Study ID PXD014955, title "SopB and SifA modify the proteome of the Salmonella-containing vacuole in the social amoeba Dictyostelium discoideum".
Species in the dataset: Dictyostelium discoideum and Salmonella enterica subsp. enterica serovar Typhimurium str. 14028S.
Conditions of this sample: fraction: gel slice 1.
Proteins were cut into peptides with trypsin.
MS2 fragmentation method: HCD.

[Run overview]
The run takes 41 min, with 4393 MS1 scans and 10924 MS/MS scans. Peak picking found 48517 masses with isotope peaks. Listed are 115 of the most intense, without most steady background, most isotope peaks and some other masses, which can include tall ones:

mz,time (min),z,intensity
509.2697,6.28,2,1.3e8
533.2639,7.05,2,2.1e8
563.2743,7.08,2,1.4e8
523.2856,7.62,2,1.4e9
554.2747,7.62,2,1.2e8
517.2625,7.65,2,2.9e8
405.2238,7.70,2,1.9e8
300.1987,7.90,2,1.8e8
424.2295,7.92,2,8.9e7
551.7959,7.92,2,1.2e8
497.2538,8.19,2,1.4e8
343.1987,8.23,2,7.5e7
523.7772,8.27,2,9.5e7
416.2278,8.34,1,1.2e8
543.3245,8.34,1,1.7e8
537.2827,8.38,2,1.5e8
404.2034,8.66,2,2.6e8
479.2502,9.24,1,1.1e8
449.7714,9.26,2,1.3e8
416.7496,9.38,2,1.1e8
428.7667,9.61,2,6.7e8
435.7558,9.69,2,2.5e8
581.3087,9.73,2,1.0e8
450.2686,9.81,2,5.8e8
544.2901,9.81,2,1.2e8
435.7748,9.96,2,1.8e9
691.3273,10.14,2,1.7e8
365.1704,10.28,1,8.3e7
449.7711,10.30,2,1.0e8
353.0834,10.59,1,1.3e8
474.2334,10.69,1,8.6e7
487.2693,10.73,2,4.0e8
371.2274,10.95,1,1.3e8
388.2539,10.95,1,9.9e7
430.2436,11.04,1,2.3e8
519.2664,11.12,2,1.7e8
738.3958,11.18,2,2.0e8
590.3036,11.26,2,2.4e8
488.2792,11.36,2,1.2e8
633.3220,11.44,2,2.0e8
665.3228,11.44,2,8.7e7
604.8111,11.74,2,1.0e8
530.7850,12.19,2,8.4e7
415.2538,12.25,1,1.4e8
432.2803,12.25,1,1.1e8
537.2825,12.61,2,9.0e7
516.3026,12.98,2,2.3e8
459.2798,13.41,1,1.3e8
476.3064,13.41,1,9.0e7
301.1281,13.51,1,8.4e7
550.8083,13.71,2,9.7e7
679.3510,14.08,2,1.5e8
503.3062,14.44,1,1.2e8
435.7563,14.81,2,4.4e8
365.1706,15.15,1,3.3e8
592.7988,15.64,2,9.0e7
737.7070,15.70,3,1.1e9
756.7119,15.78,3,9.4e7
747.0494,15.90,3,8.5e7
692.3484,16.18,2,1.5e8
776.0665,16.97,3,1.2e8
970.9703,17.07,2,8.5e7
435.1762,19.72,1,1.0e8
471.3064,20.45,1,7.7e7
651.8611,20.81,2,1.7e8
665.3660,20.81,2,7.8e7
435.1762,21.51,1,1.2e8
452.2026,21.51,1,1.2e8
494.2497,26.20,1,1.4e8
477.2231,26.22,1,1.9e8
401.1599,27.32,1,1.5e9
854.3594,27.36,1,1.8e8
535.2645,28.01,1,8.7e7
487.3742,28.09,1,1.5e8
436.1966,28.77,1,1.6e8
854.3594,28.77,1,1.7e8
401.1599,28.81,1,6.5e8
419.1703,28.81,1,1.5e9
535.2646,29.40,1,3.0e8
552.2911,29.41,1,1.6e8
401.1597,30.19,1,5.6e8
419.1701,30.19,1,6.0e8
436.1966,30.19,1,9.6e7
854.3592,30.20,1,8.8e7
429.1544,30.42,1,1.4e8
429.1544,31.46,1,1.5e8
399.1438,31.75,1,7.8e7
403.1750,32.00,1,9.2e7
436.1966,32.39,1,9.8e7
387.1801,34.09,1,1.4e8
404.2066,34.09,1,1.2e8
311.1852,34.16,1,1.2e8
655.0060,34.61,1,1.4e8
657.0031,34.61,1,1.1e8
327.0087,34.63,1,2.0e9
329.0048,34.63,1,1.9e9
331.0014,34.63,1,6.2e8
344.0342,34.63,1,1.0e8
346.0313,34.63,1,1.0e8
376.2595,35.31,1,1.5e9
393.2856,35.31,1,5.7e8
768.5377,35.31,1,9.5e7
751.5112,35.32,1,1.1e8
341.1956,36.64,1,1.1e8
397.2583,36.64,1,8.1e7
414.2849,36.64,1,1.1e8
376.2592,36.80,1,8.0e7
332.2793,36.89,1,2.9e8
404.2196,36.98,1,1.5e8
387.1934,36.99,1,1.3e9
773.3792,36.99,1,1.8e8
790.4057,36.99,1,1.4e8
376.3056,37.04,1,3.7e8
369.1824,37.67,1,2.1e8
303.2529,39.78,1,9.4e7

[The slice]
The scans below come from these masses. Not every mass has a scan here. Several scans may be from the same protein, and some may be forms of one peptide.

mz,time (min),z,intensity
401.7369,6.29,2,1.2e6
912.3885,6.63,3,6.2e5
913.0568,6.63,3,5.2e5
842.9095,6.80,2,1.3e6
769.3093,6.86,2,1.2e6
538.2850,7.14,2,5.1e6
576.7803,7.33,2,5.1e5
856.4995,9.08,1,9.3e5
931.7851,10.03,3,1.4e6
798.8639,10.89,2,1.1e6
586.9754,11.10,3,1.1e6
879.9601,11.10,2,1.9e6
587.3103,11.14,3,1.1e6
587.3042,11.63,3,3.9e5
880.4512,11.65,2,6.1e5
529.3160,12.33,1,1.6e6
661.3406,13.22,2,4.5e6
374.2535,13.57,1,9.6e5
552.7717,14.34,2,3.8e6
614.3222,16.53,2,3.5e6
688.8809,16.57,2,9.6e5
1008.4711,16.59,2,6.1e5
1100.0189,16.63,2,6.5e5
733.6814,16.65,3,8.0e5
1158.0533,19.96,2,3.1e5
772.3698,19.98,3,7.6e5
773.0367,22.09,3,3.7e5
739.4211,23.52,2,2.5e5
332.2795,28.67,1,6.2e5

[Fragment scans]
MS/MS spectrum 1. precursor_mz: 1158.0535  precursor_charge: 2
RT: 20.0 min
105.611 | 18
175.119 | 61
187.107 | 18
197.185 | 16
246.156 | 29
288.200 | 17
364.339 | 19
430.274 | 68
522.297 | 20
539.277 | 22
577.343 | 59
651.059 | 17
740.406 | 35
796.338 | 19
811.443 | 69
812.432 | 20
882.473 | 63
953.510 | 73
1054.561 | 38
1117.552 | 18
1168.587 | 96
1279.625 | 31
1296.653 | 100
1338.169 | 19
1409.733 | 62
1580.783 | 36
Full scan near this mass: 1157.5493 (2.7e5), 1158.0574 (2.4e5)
Leading candidate: SVSTDDEGNLQNTAAAYFALAR as its M+1 isotope
Match confidence: 99%
Close rivals: n/a
From: Dolichyl-diphosphooligosaccharide--protein glycosyltransferase subunit swp1 (swp1, Q54HG9)
Identified fragments:
175.12 y1
246.16 y2
430.27 y4
577.34 y5
740.41 y6
811.44 y7
882.47 y8
953.51 y9
1054.56 y10
1168.59 y11
1296.65 y12
1409.73 y13
1580.78 y15
187.11 b2
1279.63 y12-NH3

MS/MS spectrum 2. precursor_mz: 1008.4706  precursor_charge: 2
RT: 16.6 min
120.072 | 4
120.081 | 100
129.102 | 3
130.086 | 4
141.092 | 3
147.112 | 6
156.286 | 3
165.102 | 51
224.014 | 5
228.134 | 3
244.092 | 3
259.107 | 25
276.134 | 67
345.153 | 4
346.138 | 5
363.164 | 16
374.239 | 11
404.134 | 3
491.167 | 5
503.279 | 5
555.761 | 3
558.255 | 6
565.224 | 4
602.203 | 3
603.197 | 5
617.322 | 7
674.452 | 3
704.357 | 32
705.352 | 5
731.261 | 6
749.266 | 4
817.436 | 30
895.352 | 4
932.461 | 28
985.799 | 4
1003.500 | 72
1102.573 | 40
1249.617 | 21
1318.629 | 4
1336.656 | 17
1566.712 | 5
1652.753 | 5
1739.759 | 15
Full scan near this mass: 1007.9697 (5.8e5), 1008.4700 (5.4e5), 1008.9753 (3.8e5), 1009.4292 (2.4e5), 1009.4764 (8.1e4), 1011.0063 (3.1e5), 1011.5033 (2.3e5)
Leading candidate: FQSSDNSFVADLSNENLK as its M+1 isotope
Match confidence: 99%
Close rivals: n/a
From: Dolichyl-diphosphooligosaccharide--protein glycosyltransferase subunit swp1 (swp1, Q54HG9)
Identified fragments:
147.11 y1
374.24 y3
503.28 y4
617.32 y5
704.36 y6
817.44 y7
932.46 y8
1003.50 y9
1102.57 y10
1249.62 y11
1336.66 y12
1652.75 y15
276.13 b2
363.16 b3
565.22 b5
129.10 y1-H2O
130.09 y1-NH3
259.11 b2-NH3
345.15 b3-H2O
346.14 b3-NH3
749.27 b7-NH3
895.35 b8-H2O
228.13 internal NL
244.09 internal NE
120.08 F immonium

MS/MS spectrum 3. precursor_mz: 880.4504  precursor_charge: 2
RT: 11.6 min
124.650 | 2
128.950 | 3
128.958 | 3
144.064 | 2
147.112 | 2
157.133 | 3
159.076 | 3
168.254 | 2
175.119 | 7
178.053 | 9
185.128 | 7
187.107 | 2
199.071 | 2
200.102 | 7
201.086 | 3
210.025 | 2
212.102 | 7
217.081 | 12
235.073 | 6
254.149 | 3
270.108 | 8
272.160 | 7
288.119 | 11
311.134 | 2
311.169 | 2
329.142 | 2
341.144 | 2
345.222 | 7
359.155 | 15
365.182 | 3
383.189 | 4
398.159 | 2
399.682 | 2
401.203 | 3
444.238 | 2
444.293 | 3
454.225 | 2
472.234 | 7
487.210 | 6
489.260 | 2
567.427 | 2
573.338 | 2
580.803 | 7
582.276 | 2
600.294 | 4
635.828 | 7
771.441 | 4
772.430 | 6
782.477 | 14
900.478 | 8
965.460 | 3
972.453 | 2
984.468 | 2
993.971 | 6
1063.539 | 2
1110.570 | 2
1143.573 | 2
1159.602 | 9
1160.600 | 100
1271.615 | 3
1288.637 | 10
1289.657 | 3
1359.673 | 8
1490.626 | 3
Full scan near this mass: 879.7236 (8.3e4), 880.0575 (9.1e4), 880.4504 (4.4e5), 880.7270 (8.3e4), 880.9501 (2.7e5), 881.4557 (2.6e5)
Leading candidate: IASEAQPYQAQQ[Deamidated]VGIR
Match confidence: 85%
Close rivals: IASEAQPYQAQ[Deamidated]QVGIR, 10%
These differ only in where the modification sits.
From: Dolichyl-diphosphooligosaccharide--protein glycosyltransferase subunit swp1 (swp1, Q54HG9)
Identified fragments (top candidate):
175.12 y1
345.22 y3
444.29 y4
573.34 y5
772.43 y7
900.48 y8
1063.54 y9
1160.60 y10
580.80 y10++
185.13 b2
272.16 b3
401.20 b4
472.23 b5
600.29 b6
1143.57 y10-NH3
1271.62 y11-NH3
254.15 b3-H2O
383.19 b4-H2O
454.23 b5-H2O
157.13 a2
159.08 internal AS
199.07 internal SE-H2O
200.10 internal AQ
201.09 internal EA
217.08 internal SE
270.11 internal ASE-H2O
288.12 internal ASE
311.13 internal EAQ-H2O
329.14 internal EAQ
359.16 internal ASEA

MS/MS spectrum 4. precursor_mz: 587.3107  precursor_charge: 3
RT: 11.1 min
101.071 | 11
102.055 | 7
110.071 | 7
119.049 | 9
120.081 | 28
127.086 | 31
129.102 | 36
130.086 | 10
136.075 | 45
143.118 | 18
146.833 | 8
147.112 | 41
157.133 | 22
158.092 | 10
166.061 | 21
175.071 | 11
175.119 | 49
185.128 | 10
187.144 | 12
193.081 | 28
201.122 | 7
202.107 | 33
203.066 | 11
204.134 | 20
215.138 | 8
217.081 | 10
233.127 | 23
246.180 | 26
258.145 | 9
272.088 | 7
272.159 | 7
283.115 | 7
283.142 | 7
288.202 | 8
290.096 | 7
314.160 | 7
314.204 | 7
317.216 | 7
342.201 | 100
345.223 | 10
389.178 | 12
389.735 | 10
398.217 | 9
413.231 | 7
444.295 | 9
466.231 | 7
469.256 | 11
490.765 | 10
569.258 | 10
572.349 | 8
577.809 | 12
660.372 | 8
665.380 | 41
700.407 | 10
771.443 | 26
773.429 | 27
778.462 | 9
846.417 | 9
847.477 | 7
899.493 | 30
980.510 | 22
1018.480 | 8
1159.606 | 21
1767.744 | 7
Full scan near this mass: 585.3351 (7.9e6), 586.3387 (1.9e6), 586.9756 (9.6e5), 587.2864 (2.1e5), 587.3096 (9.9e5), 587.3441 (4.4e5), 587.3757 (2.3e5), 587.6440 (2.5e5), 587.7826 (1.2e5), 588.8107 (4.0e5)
Leading candidate: IASEAQPYQAQQVGIR as its M+1 isotope
Match confidence: 99%
Close rivals: n/a
From: Dolichyl-diphosphooligosaccharide--protein glycosyltransferase subunit swp1 (swp1, Q54HG9)
Identified fragments:
175.12 y1
288.20 y2
345.22 y3
444.30 y4
572.35 y5
700.41 y6
771.44 y7
899.49 y8
1159.61 y10
185.13 b2
272.16 b3
158.09 y1-NH3
157.13 a2
389.18 internal QPY
101.07 Q immonium
102.06 E immonium
136.08 Y immonium

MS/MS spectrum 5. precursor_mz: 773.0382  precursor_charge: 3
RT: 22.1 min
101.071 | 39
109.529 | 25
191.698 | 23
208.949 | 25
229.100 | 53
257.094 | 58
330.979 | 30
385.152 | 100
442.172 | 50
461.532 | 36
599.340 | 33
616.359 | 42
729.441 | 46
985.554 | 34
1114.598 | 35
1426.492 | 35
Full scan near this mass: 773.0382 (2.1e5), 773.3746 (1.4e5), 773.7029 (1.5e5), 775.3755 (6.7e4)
Leading candidate: C[Pyro-carbamidomethyl]LQGESSSSLGNEQQLQDLLK
Match confidence: 40%
Close rivals: n/a
From: Dolichyl-diphosphooligosaccharide--protein glycosyltransferase subunit swp1 (swp1, Q54HG9), if the peptide is right
Identified fragments:
616.36 y5
729.44 y6
985.55 y8
1114.60 y9
257.09 b2
385.15 b3
442.17 b4
599.34 y5-NH3
229.10 a2
101.07 Q immonium

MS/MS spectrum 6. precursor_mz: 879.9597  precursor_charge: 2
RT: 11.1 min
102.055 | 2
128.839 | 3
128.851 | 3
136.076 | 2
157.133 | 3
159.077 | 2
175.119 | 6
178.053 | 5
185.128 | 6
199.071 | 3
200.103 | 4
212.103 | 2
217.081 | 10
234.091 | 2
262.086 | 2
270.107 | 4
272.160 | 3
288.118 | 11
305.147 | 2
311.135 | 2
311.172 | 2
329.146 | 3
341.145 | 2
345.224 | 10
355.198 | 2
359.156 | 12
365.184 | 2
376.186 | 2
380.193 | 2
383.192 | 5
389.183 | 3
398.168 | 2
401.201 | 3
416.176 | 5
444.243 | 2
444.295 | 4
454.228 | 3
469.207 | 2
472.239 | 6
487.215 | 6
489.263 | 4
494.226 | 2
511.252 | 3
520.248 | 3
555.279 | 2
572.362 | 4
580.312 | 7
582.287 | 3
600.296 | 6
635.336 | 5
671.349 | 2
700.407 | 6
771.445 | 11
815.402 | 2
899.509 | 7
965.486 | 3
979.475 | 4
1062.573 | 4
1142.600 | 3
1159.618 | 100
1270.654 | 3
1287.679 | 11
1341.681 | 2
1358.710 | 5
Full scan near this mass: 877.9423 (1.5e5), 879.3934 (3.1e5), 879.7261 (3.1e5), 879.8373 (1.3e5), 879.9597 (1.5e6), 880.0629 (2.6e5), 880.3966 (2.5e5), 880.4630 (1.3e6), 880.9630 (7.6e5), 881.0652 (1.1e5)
Against scan 3, the neutral mass is about 0.98 Da lighter. Shared peaks include that scan's b2, b3, b4, b5, b6, y1, y3 and y4. Moved by the same mass, divided by the ion's charge: scan 3's y7 to 771.45, y8 to 899.51, y9 to 1062.57, y10 to 1159.62, y10++ to 580.31.
Leading candidate: IASEAQPYQAQQVGIR
Match confidence: 99%
Close rivals: n/a
From: Dolichyl-diphosphooligosaccharide--protein glycosyltransferase subunit swp1 (swp1, Q54HG9)
Identified fragments:
175.12 y1
345.22 y3
444.30 y4
700.41 y6
771.45 y7
899.51 y8
1062.57 y9
1159.62 y10
580.31 y10++
1287.68 y11
1358.71 y12
185.13 b2
272.16 b3
401.20 b4
472.24 b5
600.30 b6
1142.60 y10-NH3
1270.65 y11-NH3
1341.68 y12-NH3
671.35 y12-NH3++
383.19 b4-H2O
454.23 b5-H2O
582.29 b6-H2O
157.13 a2
444.24 a5
159.08 internal AS
199.07 internal SE-H2O
200.10 internal AQ
217.08 internal SE
270.11 internal ASE-H2O
288.12 internal ASE
311.14 internal EAQ-H2O
329.15 internal EAQ
359.16 internal ASEA
389.18 internal QPY
416.18 internal SEAQ
102.06 E immonium
136.08 Y immonium

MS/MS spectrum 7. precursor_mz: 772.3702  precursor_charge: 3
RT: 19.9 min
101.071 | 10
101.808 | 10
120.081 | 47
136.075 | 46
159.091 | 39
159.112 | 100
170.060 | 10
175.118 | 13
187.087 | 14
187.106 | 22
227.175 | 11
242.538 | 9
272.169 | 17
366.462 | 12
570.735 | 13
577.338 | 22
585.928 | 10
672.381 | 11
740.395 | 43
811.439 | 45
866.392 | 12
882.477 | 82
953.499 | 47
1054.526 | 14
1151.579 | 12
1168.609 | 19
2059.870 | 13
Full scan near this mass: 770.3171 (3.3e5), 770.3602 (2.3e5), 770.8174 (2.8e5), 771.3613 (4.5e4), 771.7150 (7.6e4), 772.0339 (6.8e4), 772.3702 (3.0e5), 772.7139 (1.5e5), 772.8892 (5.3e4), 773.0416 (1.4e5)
Leading candidate: SVSTDDEGNLQNTAAAYFALAR as its M+1 isotope
Match confidence: 90%
Close rivals: n/a
From: Dolichyl-diphosphooligosaccharide--protein glycosyltransferase subunit swp1 (swp1, Q54HG9)
Identified fragments:
175.12 y1
577.34 y5
740.40 y6
811.44 y7
882.48 y8
953.50 y9
1168.61 y11
187.11 b2
1151.58 y11-NH3
159.11 a2
101.07 Q immonium
120.08 F immonium
136.08 Y immonium

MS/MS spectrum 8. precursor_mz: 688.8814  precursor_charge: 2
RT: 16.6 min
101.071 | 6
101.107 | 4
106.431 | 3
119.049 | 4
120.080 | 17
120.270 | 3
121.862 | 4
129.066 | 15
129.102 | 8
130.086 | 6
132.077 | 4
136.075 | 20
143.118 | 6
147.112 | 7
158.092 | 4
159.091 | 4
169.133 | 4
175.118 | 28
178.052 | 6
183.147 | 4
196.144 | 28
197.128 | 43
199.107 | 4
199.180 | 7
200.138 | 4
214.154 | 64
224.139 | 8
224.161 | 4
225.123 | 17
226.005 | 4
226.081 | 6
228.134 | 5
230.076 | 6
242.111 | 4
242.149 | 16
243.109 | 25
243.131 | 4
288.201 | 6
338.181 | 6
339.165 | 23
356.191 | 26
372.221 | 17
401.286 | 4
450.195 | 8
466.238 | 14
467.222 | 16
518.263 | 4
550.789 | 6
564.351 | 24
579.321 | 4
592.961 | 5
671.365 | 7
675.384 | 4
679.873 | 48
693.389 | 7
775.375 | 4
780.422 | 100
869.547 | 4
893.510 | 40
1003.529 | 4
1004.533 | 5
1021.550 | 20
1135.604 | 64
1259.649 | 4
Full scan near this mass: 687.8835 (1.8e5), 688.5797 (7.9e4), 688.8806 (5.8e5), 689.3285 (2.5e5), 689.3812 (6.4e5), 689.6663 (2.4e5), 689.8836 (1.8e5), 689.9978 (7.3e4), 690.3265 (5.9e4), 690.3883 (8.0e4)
Leading candidate: QINQISEYLLR
Match confidence: 99%
Close rivals: n/a
From: Dolichyl-diphosphooligosaccharide--protein glycosyltransferase subunit swp1 (swp1, Q54HG9)
Identified fragments:
175.12 y1
288.20 y2
401.29 y3
564.35 y4
693.39 y5
780.42 y6
893.51 y7
1135.60 y9
242.15 b2
356.19 b3
158.09 y1-NH3
675.38 y5-H2O
1004.53 y8-NH3
224.14 b2-H2O
225.12 b2-NH3
338.18 b3-H2O
339.17 b3-NH3
466.24 b4-H2O
467.22 b4-NH3
579.32 b5-H2O
101.07 a1
214.15 a2
679.87 p-H2O++
200.14 internal IN-CO
228.13 internal IN
243.11 internal NQ
136.08 Y immonium

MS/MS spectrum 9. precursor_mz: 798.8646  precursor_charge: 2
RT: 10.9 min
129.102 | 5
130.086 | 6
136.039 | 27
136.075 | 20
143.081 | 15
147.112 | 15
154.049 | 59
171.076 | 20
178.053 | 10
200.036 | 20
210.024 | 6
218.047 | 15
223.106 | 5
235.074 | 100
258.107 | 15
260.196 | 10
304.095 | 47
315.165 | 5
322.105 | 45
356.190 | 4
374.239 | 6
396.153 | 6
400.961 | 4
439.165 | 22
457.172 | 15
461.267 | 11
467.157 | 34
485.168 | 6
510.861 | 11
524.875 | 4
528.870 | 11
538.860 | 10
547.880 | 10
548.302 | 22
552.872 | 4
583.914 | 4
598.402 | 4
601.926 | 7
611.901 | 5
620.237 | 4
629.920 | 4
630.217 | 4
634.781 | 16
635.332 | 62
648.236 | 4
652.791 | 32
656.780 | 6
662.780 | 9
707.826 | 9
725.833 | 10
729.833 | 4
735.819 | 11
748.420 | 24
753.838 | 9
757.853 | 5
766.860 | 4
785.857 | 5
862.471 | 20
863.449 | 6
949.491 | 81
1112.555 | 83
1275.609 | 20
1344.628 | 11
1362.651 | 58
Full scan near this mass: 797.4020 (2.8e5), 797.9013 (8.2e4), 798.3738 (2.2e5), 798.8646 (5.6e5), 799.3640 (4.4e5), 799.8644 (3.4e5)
Leading candidate: SM[Oxidation]SYYSNLSSSNIK
Match confidence: 99%
Close rivals: n/a
From: Dolichyl-diphosphooligosaccharide--protein glycosyltransferase subunit swp1 (swp1, Q54HG9)
Identified fragments:
147.11 y1
260.20 y2
374.24 y3
461.27 y4
548.30 y5
635.33 y6
748.42 y7
949.49 y9
1112.56 y10
1275.61 y11
1362.65 y12
235.07 b2
322.11 b3
485.17 b4
648.24 b5
129.10 y1-H2O
130.09 y1-NH3
1344.63 y12-H2O
171.08 b2-CH4SO
258.11 b3-CH4SO
304.10 b3-H2O
467.16 b4-H2O
630.22 b5-H2O
457.17 a4
620.24 a5
766.86 p-CH4SO++
315.17 internal SNL
136.08 Y immonium

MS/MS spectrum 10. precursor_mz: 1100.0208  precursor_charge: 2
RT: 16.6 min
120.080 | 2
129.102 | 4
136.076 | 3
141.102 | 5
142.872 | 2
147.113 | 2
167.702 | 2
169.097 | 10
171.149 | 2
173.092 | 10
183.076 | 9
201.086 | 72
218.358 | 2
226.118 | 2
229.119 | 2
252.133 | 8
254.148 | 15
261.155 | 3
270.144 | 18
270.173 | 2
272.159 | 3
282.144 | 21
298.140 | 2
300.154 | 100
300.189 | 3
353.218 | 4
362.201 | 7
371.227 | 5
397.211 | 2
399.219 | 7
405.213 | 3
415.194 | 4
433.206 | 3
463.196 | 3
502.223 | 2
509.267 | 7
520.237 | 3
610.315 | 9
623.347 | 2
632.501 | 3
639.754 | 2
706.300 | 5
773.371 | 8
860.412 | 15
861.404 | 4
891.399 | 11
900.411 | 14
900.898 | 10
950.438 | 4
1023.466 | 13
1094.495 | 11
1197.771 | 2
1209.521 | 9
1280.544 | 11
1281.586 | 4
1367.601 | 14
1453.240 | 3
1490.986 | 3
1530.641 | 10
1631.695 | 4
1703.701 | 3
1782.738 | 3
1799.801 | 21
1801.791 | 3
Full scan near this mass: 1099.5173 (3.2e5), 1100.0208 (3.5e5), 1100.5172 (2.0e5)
Leading candidate: EAVVPATYSADAYSYTFTNK as its M+1 isotope
Match confidence: 99%
Close rivals: n/a
From: Dolichyl-diphosphooligosaccharide--protein glycosyltransferase subunit swp1 (swp1, Q54HG9)
Identified fragments:
147.11 y1
261.16 y2
362.20 y3
509.27 y4
610.32 y5
773.37 y6
860.41 y7
1023.47 y8
1094.50 y9
1209.52 y10
1280.54 y11
1367.60 y12
1530.64 y13
1631.70 y14
1799.80 y16
900.41 y16++
201.09 b2
300.15 b3
399.22 b4
129.10 y1-H2O
1782.74 y16-NH3
891.40 y16-H2O++
183.08 b2-H2O
282.14 b3-H2O
173.09 a2
272.16 a3
371.23 a4
141.10 internal PA-CO
169.10 internal PA
252.13 internal PAT-H2O
270.14 internal PAT
433.21 internal PATY
520.24 internal PATYS
120.08 F immonium
136.08 Y immonium

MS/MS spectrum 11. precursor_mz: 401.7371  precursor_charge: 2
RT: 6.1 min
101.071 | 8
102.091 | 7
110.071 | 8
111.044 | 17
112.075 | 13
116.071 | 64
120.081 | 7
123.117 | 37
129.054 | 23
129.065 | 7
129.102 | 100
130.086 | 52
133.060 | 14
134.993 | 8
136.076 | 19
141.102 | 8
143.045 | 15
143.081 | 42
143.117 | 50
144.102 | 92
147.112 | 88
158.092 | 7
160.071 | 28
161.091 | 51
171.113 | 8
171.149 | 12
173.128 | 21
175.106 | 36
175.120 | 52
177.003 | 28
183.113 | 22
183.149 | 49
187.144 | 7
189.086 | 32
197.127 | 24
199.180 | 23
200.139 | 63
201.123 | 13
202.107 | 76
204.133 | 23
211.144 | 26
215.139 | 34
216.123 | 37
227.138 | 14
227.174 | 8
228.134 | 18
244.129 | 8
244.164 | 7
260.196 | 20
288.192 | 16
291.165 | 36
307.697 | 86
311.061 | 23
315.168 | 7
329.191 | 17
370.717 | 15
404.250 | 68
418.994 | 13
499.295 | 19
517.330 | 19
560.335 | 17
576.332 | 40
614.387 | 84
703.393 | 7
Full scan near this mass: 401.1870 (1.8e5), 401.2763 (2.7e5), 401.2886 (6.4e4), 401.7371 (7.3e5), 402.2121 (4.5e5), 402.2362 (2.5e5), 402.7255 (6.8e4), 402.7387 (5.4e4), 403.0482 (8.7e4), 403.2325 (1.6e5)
Leading candidate: STPILSGK
Match confidence: 99%
Close rivals: n/a
From: Dolichyl-diphosphooligosaccharide--protein glycosyltransferase subunit swp1 (swp1, Q54HG9)
Identified fragments:
147.11 y1
204.13 y2
291.17 y3
404.25 y4
517.33 y5
614.39 y6
307.70 y6++
189.09 b2
129.10 y1-H2O
130.09 y1-NH3
161.09 a2

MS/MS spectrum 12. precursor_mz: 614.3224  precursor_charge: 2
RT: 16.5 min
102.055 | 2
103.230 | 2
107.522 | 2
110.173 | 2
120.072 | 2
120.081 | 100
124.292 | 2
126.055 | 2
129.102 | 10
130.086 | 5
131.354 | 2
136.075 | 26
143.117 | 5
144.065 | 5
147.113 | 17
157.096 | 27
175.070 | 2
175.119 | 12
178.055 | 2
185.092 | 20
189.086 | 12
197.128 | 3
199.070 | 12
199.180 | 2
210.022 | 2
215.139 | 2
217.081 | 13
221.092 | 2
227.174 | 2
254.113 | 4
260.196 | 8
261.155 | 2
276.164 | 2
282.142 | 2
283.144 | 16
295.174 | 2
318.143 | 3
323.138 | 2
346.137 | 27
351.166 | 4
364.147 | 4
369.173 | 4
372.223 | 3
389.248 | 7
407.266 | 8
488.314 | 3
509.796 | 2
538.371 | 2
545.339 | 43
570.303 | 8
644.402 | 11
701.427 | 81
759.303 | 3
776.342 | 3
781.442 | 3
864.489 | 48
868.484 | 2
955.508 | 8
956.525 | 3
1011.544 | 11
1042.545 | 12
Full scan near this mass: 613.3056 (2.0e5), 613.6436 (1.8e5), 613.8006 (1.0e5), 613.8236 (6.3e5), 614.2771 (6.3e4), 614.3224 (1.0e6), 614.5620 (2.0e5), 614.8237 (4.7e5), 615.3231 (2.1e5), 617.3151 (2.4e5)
Leading candidate: DTFYGVGVLTR
Match confidence: 99%
Close rivals: n/a
From: Dolichyl-diphosphooligosaccharide--protein glycosyltransferase subunit swp1 (swp1, Q54HG9)
Identified fragments:
175.12 y1
276.16 y2
389.25 y3
488.31 y4
545.34 y5
644.40 y6
701.43 y7
864.49 y8
1011.54 y9
217.08 b2
364.15 b3
372.22 y3-NH3
199.07 b2-H2O
346.14 b3-H2O
189.09 a2
129.10 internal GV-CO
157.10 internal GV
197.13 internal LT-H2O
215.14 internal LT
221.09 internal YG
120.08 F immonium
136.08 Y immonium

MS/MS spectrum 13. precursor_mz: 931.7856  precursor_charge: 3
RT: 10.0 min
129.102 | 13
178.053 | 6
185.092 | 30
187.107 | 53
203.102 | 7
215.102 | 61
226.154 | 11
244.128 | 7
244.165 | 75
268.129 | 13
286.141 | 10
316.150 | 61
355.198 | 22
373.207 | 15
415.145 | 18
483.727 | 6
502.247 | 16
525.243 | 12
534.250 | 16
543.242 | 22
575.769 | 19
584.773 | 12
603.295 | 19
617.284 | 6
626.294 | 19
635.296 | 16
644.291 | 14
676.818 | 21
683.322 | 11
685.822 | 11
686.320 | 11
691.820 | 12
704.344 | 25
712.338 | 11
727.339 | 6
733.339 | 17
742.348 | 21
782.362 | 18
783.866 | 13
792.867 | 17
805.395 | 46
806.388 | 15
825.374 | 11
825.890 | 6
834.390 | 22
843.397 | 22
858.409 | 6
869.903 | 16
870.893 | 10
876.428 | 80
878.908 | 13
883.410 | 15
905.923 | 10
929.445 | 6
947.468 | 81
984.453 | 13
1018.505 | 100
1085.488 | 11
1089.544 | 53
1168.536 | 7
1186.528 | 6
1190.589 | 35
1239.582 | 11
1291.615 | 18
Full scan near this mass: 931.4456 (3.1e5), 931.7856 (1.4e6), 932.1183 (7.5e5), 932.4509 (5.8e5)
Leading candidate: DVTPSDDKPAATTTTTTAAAATTTEEPK as its M+1 isotope
Match confidence: 99%
Close rivals: n/a
From: Uncharacterized protein DDB_G0286299 (DDB_G0286299, Q54LY8)
Identified fragments:
244.17 y2
373.21 y3
187.11 y3++
502.25 y4
603.30 y5
704.34 y6
805.40 y7
876.43 y8
947.47 y9
1018.51 y10
1089.54 y11
1190.59 y12
215.10 b2
316.15 b3
129.10 y1-H2O
226.15 y2-H2O
355.20 y3-H2O
691.82 b14-H2O++
742.35 b15-H2O++
792.87 b16-H2O++
843.40 b17-H2O++
878.91 b18-H2O++
185.09 internal PS
203.10 internal TT
244.13 internal DK
268.13 internal TPS-H2O
286.14 internal TPS
415.15 internal PSDD
543.24 internal PSDDK

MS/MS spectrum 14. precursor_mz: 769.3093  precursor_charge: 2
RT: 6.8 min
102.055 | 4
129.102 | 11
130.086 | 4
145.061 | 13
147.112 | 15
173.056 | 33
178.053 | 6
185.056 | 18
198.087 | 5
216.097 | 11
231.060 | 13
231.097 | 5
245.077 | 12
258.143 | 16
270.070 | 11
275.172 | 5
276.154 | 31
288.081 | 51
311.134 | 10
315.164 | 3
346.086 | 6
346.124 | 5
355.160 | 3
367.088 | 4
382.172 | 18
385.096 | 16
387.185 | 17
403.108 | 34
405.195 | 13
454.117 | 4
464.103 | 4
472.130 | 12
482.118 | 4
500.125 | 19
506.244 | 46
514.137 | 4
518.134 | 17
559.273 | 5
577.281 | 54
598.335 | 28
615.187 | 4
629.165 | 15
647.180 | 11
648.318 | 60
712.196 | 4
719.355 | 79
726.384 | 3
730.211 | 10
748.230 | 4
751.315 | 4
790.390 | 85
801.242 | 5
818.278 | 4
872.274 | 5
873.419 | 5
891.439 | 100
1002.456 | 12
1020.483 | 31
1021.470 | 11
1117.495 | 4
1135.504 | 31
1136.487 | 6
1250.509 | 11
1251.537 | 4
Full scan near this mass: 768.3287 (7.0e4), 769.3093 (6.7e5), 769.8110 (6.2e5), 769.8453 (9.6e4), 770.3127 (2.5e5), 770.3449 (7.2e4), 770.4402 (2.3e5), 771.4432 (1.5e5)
Leading candidate: DGDDDETAAAATEEK
Match confidence: 99%
Close rivals: n/a
From: Uncharacterized protein DDB_G0286299 (DDB_G0286299, Q54LY8)
Identified fragments:
147.11 y1
276.15 y2
405.20 y3
506.24 y4
577.28 y5
648.32 y6
719.36 y7
790.39 y8
891.44 y9
1020.48 y10
1135.50 y11
173.06 b2
288.08 b3
403.11 b4
518.13 b5
647.18 b6
748.23 b7
129.10 y1-H2O
130.09 y1-NH3
258.14 y2-H2O
387.19 y3-H2O
559.27 y5-H2O
873.42 y9-H2O
1117.50 y11-H2O
270.07 b3-H2O
385.10 b4-H2O
500.13 b5-H2O
629.17 b6-H2O
730.21 b7-H2O
145.06 a2
231.06 internal DD
231.10 internal ET
245.08 internal DE
315.16 internal TAAA
346.09 internal DDD
346.12 internal DET
102.06 E immonium

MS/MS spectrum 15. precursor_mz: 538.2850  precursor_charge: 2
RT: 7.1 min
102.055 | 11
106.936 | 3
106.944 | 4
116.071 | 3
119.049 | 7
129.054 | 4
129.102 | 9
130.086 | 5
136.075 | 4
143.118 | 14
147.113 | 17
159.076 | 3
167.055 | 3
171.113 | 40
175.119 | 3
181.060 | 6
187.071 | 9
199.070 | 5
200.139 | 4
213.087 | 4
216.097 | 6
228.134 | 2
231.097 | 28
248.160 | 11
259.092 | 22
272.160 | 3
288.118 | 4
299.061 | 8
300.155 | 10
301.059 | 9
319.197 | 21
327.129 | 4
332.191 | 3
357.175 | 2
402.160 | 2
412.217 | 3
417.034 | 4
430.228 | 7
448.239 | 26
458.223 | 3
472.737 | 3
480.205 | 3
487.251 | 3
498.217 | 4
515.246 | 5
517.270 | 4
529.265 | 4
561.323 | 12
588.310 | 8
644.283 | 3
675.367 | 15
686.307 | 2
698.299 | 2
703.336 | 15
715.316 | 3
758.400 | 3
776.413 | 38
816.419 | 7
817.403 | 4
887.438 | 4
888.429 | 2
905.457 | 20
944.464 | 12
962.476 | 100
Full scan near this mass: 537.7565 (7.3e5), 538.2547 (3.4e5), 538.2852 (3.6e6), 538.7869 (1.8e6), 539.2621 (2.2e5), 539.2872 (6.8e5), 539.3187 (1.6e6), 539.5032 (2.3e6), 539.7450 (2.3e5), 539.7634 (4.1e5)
Leading candidate: IGETNIEATK
Match confidence: 99%
Close rivals: n/a
From: Dolichyl-diphosphooligosaccharide--protein glycosyltransferase subunit swp1 (swp1, Q54HG9)
Identified fragments:
147.11 y1
248.16 y2
319.20 y3
448.24 y4
561.32 y5
675.37 y6
776.41 y7
905.46 y8
962.48 y9
171.11 b2
300.16 b3
515.25 b5
129.10 y1-H2O
130.09 y1-NH3
430.23 y4-H2O
758.40 y7-H2O
887.44 y8-H2O
888.43 y8-NH3
944.46 y9-H2O
472.74 y9-H2O++
498.22 b5-NH3
143.12 a2
272.16 a3
487.25 a5
159.08 internal GE-CO
187.07 internal GE
200.14 internal NI-CO
213.09 internal ET-H2O
216.10 internal TN
228.13 internal NI
231.10 internal ET
288.12 internal GET
357.18 internal NIE
402.16 internal GETN
458.22 internal ETNI
102.06 E immonium

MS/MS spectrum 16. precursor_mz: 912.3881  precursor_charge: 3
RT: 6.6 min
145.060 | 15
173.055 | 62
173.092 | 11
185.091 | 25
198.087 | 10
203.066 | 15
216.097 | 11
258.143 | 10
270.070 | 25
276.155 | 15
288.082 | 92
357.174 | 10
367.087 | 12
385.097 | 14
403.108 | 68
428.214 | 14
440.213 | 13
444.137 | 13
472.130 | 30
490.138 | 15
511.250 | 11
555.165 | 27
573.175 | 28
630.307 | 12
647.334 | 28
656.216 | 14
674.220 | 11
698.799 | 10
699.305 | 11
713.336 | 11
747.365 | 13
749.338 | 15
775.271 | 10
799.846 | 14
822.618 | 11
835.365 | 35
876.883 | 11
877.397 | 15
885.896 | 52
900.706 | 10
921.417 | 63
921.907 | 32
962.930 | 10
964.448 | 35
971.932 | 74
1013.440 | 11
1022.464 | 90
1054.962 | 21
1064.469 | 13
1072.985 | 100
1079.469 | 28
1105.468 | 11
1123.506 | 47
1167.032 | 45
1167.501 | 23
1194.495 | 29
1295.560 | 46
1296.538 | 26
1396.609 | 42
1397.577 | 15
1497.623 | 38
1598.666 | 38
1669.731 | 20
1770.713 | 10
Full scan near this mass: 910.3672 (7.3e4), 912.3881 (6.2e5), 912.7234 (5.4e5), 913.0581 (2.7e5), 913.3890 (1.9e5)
Leading candidate: DGDDSTTTTATATTTTDDSTENKEEK
Match confidence: 99%
Close rivals: n/a
From: Uncharacterized protein DDB_G0286299 (DDB_G0286299, Q54LY8)
Identified fragments:
276.16 y2
647.33 y5
964.45 y8
1079.47 y9
1194.50 y10
1295.56 y11
1396.61 y12
698.80 y12++
749.34 y13++
799.85 y14++
1669.73 y15
835.37 y15++
885.90 y16++
921.42 y17++
971.93 y18++
1022.46 y19++
1072.99 y20++
1123.51 y21++
1167.03 y22++
173.06 b2
288.08 b3
403.11 b4
490.14 b5
258.14 y2-H2O
630.31 y5-NH3
876.88 y16-H2O++
877.40 y16-NH3++
962.93 y18-H2O++
1013.44 y19-H2O++
1064.47 y20-NH3++
270.07 b3-H2O
385.10 b4-H2O
472.13 b5-H2O
573.18 b6-H2O
674.22 b7-H2O
775.27 b8-H2O
145.06 a2
173.09 internal TA
203.07 internal DS
699.31 y12++ 13C

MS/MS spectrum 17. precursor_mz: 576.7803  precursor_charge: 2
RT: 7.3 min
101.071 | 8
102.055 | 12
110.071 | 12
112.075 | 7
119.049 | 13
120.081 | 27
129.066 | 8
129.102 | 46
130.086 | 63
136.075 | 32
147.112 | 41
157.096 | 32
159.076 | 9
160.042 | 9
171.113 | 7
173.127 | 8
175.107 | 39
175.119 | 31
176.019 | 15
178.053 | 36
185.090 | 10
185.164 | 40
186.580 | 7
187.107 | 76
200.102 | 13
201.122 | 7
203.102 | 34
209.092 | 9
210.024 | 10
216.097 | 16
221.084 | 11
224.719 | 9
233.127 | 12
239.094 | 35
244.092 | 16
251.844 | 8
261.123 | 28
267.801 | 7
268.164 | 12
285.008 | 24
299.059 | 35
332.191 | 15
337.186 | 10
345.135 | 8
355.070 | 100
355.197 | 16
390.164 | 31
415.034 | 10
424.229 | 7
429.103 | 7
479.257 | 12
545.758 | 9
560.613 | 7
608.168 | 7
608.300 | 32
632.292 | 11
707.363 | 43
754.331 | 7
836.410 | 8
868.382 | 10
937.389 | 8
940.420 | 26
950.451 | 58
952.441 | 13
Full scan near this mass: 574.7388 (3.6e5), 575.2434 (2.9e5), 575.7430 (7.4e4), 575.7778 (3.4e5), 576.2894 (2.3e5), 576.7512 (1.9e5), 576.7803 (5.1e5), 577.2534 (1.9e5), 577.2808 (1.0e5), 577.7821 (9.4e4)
Leading candidate: TTNEVQ[Deamidated]FGQK
Match confidence: 99%
Close rivals: n/a
From: Dolichyl-diphosphooligosaccharide--protein glycosyltransferase subunit swp1 (swp1, Q54HG9)
Identified fragments:
147.11 y1
332.19 y3
479.26 y4
608.30 y5
707.36 y6
836.41 y7
950.45 y8
203.10 b2
129.10 y1-H2O
130.09 y1-NH3
185.09 b2-H2O
175.11 a2
101.07 Q immonium
102.06 E immonium
120.08 F immonium

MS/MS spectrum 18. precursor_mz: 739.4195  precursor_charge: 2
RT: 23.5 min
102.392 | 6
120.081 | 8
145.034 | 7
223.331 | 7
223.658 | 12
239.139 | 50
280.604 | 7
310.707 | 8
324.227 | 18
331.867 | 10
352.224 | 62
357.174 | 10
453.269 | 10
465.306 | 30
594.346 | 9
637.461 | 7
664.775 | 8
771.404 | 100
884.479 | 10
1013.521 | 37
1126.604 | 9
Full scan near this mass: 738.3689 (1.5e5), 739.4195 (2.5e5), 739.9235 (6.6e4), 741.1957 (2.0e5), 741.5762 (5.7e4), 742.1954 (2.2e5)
Leading candidate: [Formyl]-LPLIEIPSNNIAR
Match confidence: 40%
Close rivals: n/a
From: Dolichyl-diphosphooligosaccharide--protein glycosyltransferase subunit swp1 (swp1, Q54HG9), if the peptide is right
Identified fragments:
771.40 y7
884.48 y8
1013.52 y9
1126.60 y10
239.14 b2
352.22 b3
465.31 b4
594.35 b5
324.23 a3
453.27 internal PLIE

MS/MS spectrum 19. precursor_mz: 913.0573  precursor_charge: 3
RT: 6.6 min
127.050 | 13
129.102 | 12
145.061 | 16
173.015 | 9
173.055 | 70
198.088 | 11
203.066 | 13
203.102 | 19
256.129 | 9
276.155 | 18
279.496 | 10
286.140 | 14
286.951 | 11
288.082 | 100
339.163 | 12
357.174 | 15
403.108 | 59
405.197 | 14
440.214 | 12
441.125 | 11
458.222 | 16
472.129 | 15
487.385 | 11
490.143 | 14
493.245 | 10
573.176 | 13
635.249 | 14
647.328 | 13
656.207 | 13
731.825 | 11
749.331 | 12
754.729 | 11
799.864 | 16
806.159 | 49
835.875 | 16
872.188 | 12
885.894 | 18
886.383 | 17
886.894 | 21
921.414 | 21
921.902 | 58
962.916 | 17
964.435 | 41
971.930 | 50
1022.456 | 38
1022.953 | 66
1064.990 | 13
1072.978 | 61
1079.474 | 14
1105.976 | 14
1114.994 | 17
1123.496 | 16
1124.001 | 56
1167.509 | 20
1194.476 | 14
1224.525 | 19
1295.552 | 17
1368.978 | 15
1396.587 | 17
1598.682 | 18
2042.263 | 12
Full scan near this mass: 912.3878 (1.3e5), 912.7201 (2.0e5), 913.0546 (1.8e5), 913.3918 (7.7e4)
Leading candidate: DGDDSTTTTATATTTTDDSTENKEEK as its M+2 isotope
Match confidence: 99%
Close rivals: n/a
From: Uncharacterized protein DDB_G0286299 (DDB_G0286299, Q54LY8)
Identified fragments:
276.16 y2
405.20 y3
203.10 y3++
647.33 y5
964.44 y8
1079.47 y9
1295.55 y11
1396.59 y12
749.33 y13++
1598.68 y14
799.86 y14++
885.89 y16++
921.41 y17++
971.93 y18++
1022.46 y19++
1072.98 y20++
1123.50 y21++
1224.53 y23++
173.06 b2
288.08 b3
403.11 b4
490.14 b5
129.10 y1-H2O
962.92 y18-H2O++
1114.99 y21-NH3++
472.13 b5-H2O
573.18 b6-H2O
145.06 a2
203.07 internal DS
1022.95 y19++ 13C
1124.00 y21++ 13C

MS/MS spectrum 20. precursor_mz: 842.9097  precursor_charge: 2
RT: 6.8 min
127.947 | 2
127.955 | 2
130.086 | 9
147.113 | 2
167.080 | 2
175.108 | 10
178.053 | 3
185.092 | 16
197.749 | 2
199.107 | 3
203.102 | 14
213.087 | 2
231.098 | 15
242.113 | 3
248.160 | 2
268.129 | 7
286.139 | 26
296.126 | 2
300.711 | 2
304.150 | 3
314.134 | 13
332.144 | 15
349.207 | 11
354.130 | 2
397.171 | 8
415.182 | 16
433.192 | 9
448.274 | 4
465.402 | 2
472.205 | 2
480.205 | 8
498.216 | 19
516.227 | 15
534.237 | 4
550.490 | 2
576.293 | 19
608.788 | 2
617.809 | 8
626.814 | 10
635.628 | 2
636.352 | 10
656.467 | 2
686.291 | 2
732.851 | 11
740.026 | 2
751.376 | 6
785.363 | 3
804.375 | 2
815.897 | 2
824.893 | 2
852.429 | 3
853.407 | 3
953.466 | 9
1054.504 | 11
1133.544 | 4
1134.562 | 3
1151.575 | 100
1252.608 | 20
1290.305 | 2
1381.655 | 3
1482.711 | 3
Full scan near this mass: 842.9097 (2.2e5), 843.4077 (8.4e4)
Leading candidate: TTTETPTTTDSTVTTK
Match confidence: 99%
Close rivals: n/a
From: Uncharacterized protein DDB_G0286299 (DDB_G0286299, Q54LY8)
Identified fragments:
147.11 y1
248.16 y2
349.21 y3
448.27 y4
636.35 y6
751.38 y7
852.43 y8
953.47 y9
1151.58 y11
576.29 y11++
1252.61 y12
626.81 y12++
1381.66 y13
1482.71 y14
203.10 b2
304.15 b3
433.19 b4
534.24 b5
130.09 y1-NH3
1134.56 y11-NH3
617.81 y12-H2O++
732.85 y14-H2O++
185.09 b2-H2O
286.14 b3-H2O
415.18 b4-H2O
516.23 b5-H2O
175.11 a2
199.11 internal TP
213.09 internal TE-H2O
231.10 internal TE
314.13 internal TTE-H2O
332.14 internal TTE

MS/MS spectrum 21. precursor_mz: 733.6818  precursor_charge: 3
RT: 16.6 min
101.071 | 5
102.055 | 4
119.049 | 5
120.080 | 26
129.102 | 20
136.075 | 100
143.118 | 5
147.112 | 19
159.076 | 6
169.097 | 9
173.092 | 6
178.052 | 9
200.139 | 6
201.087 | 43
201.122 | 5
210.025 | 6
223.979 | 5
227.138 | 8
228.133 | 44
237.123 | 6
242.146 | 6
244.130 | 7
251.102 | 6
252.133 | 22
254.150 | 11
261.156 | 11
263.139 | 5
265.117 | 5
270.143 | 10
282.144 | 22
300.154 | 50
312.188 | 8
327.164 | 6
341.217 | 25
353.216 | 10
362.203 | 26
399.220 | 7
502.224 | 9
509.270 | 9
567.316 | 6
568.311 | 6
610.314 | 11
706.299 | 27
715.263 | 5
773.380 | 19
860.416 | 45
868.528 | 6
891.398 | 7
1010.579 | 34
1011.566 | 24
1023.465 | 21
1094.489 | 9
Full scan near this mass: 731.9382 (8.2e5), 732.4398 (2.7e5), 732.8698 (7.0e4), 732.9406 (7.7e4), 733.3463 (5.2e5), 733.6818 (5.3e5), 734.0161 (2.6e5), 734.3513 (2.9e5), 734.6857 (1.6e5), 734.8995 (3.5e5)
Leading candidate: EAVVPATYSADAYSYTFTNK as its M+1 isotope
Match confidence: 99%
Close rivals: n/a
From: Dolichyl-diphosphooligosaccharide--protein glycosyltransferase subunit swp1 (swp1, Q54HG9)
Identified fragments:
147.11 y1
261.16 y2
362.20 y3
509.27 y4
610.31 y5
773.38 y6
860.42 y7
1023.47 y8
201.09 b2
300.15 b3
399.22 b4
567.32 b6
129.10 y1-H2O
244.13 y2-NH3
891.40 y16-H2O++
282.14 b3-H2O
102.06 a1
173.09 a2
159.08 internal SA
169.10 internal PA
237.12 internal TY-CO
251.10 internal YS
252.13 internal PAT-H2O
265.12 internal TY
270.14 internal PAT
120.08 F immonium
136.08 Y immonium

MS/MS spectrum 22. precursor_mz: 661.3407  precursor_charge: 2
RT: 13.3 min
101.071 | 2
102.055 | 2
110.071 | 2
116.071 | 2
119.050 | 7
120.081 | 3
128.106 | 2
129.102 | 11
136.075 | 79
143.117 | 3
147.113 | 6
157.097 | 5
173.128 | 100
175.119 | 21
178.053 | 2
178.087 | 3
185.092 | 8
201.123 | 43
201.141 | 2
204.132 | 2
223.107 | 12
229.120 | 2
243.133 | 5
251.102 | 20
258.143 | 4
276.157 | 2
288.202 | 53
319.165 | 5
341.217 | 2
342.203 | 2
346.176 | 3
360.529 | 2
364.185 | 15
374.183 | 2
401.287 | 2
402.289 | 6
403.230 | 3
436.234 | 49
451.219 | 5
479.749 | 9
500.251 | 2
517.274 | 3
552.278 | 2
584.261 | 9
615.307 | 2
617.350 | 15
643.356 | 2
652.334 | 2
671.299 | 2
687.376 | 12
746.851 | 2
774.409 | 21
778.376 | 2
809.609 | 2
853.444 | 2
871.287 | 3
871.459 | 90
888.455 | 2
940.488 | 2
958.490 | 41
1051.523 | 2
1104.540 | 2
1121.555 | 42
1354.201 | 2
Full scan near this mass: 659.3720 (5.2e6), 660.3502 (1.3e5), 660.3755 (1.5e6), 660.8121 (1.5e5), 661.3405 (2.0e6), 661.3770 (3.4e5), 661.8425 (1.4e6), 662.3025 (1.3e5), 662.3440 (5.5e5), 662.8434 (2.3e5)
Leading candidate: SIYSPSGLNDIR
Match confidence: 99%
Close rivals: n/a
From: Dolichyl-diphosphooligosaccharide--protein glycosyltransferase subunit swp1 (swp1, Q54HG9)
Identified fragments:
175.12 y1
288.20 y2
403.23 y3
517.27 y4
687.38 y6
774.41 y7
871.46 y8
436.23 y8++
958.49 y9
479.75 y9++
1121.56 y10
201.12 b2
364.19 b3
451.22 b4
853.44 y8-H2O
940.49 y9-H2O
552.28 y10-H2O++
346.18 b3-H2O
173.13 a2
652.33 p-H2O++
157.10 internal SP-CO
185.09 internal SP
223.11 internal YS-CO
229.12 internal DI
251.10 internal YS
258.14 internal SGL
584.26 internal PSGLND
136.08 Y immonium

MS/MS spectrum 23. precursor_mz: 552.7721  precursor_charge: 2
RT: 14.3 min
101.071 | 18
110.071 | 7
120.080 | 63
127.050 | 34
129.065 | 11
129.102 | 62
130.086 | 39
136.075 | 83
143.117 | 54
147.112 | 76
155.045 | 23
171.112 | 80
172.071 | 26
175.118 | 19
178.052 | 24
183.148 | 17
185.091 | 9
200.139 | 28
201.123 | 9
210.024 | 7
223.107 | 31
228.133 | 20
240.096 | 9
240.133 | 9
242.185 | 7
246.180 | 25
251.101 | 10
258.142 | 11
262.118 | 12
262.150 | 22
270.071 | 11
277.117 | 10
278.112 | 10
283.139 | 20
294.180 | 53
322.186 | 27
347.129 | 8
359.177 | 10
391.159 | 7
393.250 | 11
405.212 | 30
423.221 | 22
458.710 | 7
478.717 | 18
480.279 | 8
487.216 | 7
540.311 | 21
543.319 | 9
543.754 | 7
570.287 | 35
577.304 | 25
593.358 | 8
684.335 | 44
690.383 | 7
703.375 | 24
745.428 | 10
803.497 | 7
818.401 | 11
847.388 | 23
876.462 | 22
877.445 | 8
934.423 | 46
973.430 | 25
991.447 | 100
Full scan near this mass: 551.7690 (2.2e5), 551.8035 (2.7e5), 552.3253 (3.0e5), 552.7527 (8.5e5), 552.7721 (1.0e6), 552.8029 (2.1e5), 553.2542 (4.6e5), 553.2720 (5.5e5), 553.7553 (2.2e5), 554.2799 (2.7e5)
Leading candidate: LGSYNFEFK
Match confidence: 99%
Close rivals: n/a
From: Dolichyl-diphosphooligosaccharide--protein glycosyltransferase subunit swp1 (swp1, Q54HG9)
Identified fragments:
147.11 y1
294.18 y2
423.22 y3
570.29 y4
684.34 y5
847.39 y6
934.42 y7
991.45 y8
171.11 b2
258.14 b3
129.10 y1-H2O
130.09 y1-NH3
405.21 y3-H2O
458.71 y7-H2O++
973.43 y8-H2O
487.22 y8-H2O++
240.13 b3-H2O
143.12 a2
543.75 p-H2O++
223.11 internal SY-CO
251.10 internal SY
262.12 internal NF
277.12 internal FE
278.11 internal YN
391.16 internal NFE
120.08 F immonium
136.08 Y immonium

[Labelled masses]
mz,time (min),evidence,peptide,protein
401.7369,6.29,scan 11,STPILSGK,swp1
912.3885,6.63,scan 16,DGDDSTTTTATATTTTDDSTENKEEK,DDB_G0286299
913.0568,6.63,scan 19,DGDDSTTTTATATTTTDDSTENKEEK as its M+2 isotope,DDB_G0286299
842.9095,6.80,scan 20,TTTETPTTTDSTVTTK,DDB_G0286299
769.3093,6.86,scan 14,DGDDDETAAAATEEK,DDB_G0286299
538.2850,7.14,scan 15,IGETNIEATK,swp1
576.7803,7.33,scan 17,TTNEVQ[Deamidated]FGQK,swp1
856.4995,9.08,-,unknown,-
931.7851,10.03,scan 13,DVTPSDDKPAATTTTTTAAAATTTEEPK as its M+1 isotope,DDB_G0286299
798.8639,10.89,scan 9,SM[Oxidation]SYYSNLSSSNIK,swp1
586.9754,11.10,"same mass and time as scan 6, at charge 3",IASEAQPYQAQQVGIR,swp1
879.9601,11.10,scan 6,IASEAQPYQAQQVGIR,swp1
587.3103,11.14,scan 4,IASEAQPYQAQQVGIR as its M+1 isotope,swp1
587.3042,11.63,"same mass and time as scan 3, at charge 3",IASEAQPYQAQQ[Deamidated]VGIR (site uncertain),swp1
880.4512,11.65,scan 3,IASEAQPYQAQQ[Deamidated]VGIR (site uncertain),swp1
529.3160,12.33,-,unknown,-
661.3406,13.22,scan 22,SIYSPSGLNDIR,swp1
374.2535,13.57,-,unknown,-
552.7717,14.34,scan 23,LGSYNFEFK,swp1
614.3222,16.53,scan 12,DTFYGVGVLTR,swp1
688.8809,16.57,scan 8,QINQISEYLLR,swp1
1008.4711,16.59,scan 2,FQSSDNSFVADLSNENLK as its M+1 isotope,swp1
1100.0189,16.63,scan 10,EAVVPATYSADAYSYTFTNK as its M+1 isotope,swp1
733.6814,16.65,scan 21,EAVVPATYSADAYSYTFTNK as its M+1 isotope,swp1
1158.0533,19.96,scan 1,SVSTDDEGNLQNTAAAYFALAR as its M+1 isotope,swp1
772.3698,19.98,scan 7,SVSTDDEGNLQNTAAAYFALAR as its M+1 isotope,swp1
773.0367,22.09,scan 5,C[Pyro-carbamidomethyl]LQGESSSSLGNEQQLQDLLK (only a guess),"swp1, if the peptide is right"
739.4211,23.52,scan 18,[Formyl]-LPLIEIPSNNIAR (only a guess),"swp1, if the peptide is right"
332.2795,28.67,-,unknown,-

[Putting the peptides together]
- Scans 1, 2, 3, 4, 6, 7, 8, 9, 10, 11, 12, 15, 17, 21, 22 and 23: 12 peptides of Dolichyl-diphosphooligosaccharide--protein glycosyltransferase subunit swp1 (swp1, Q54HG9). These scans cover residues 64-84, 195-216, 284-294, 330-341, 369-376, 380-406, 451-460, 478-493, 500-519 and 670-683 of its 685 residues. Scans 5 and 18 may belong here too.
- Scans 13, 14, 16, 19 and 20: 4 peptides of Uncharacterized protein DDB_G0286299 (DDB_G0286299, Q54LY8). These scans cover residues 8-23, 228-253, 273-287 and 332-359 of its 451 residues.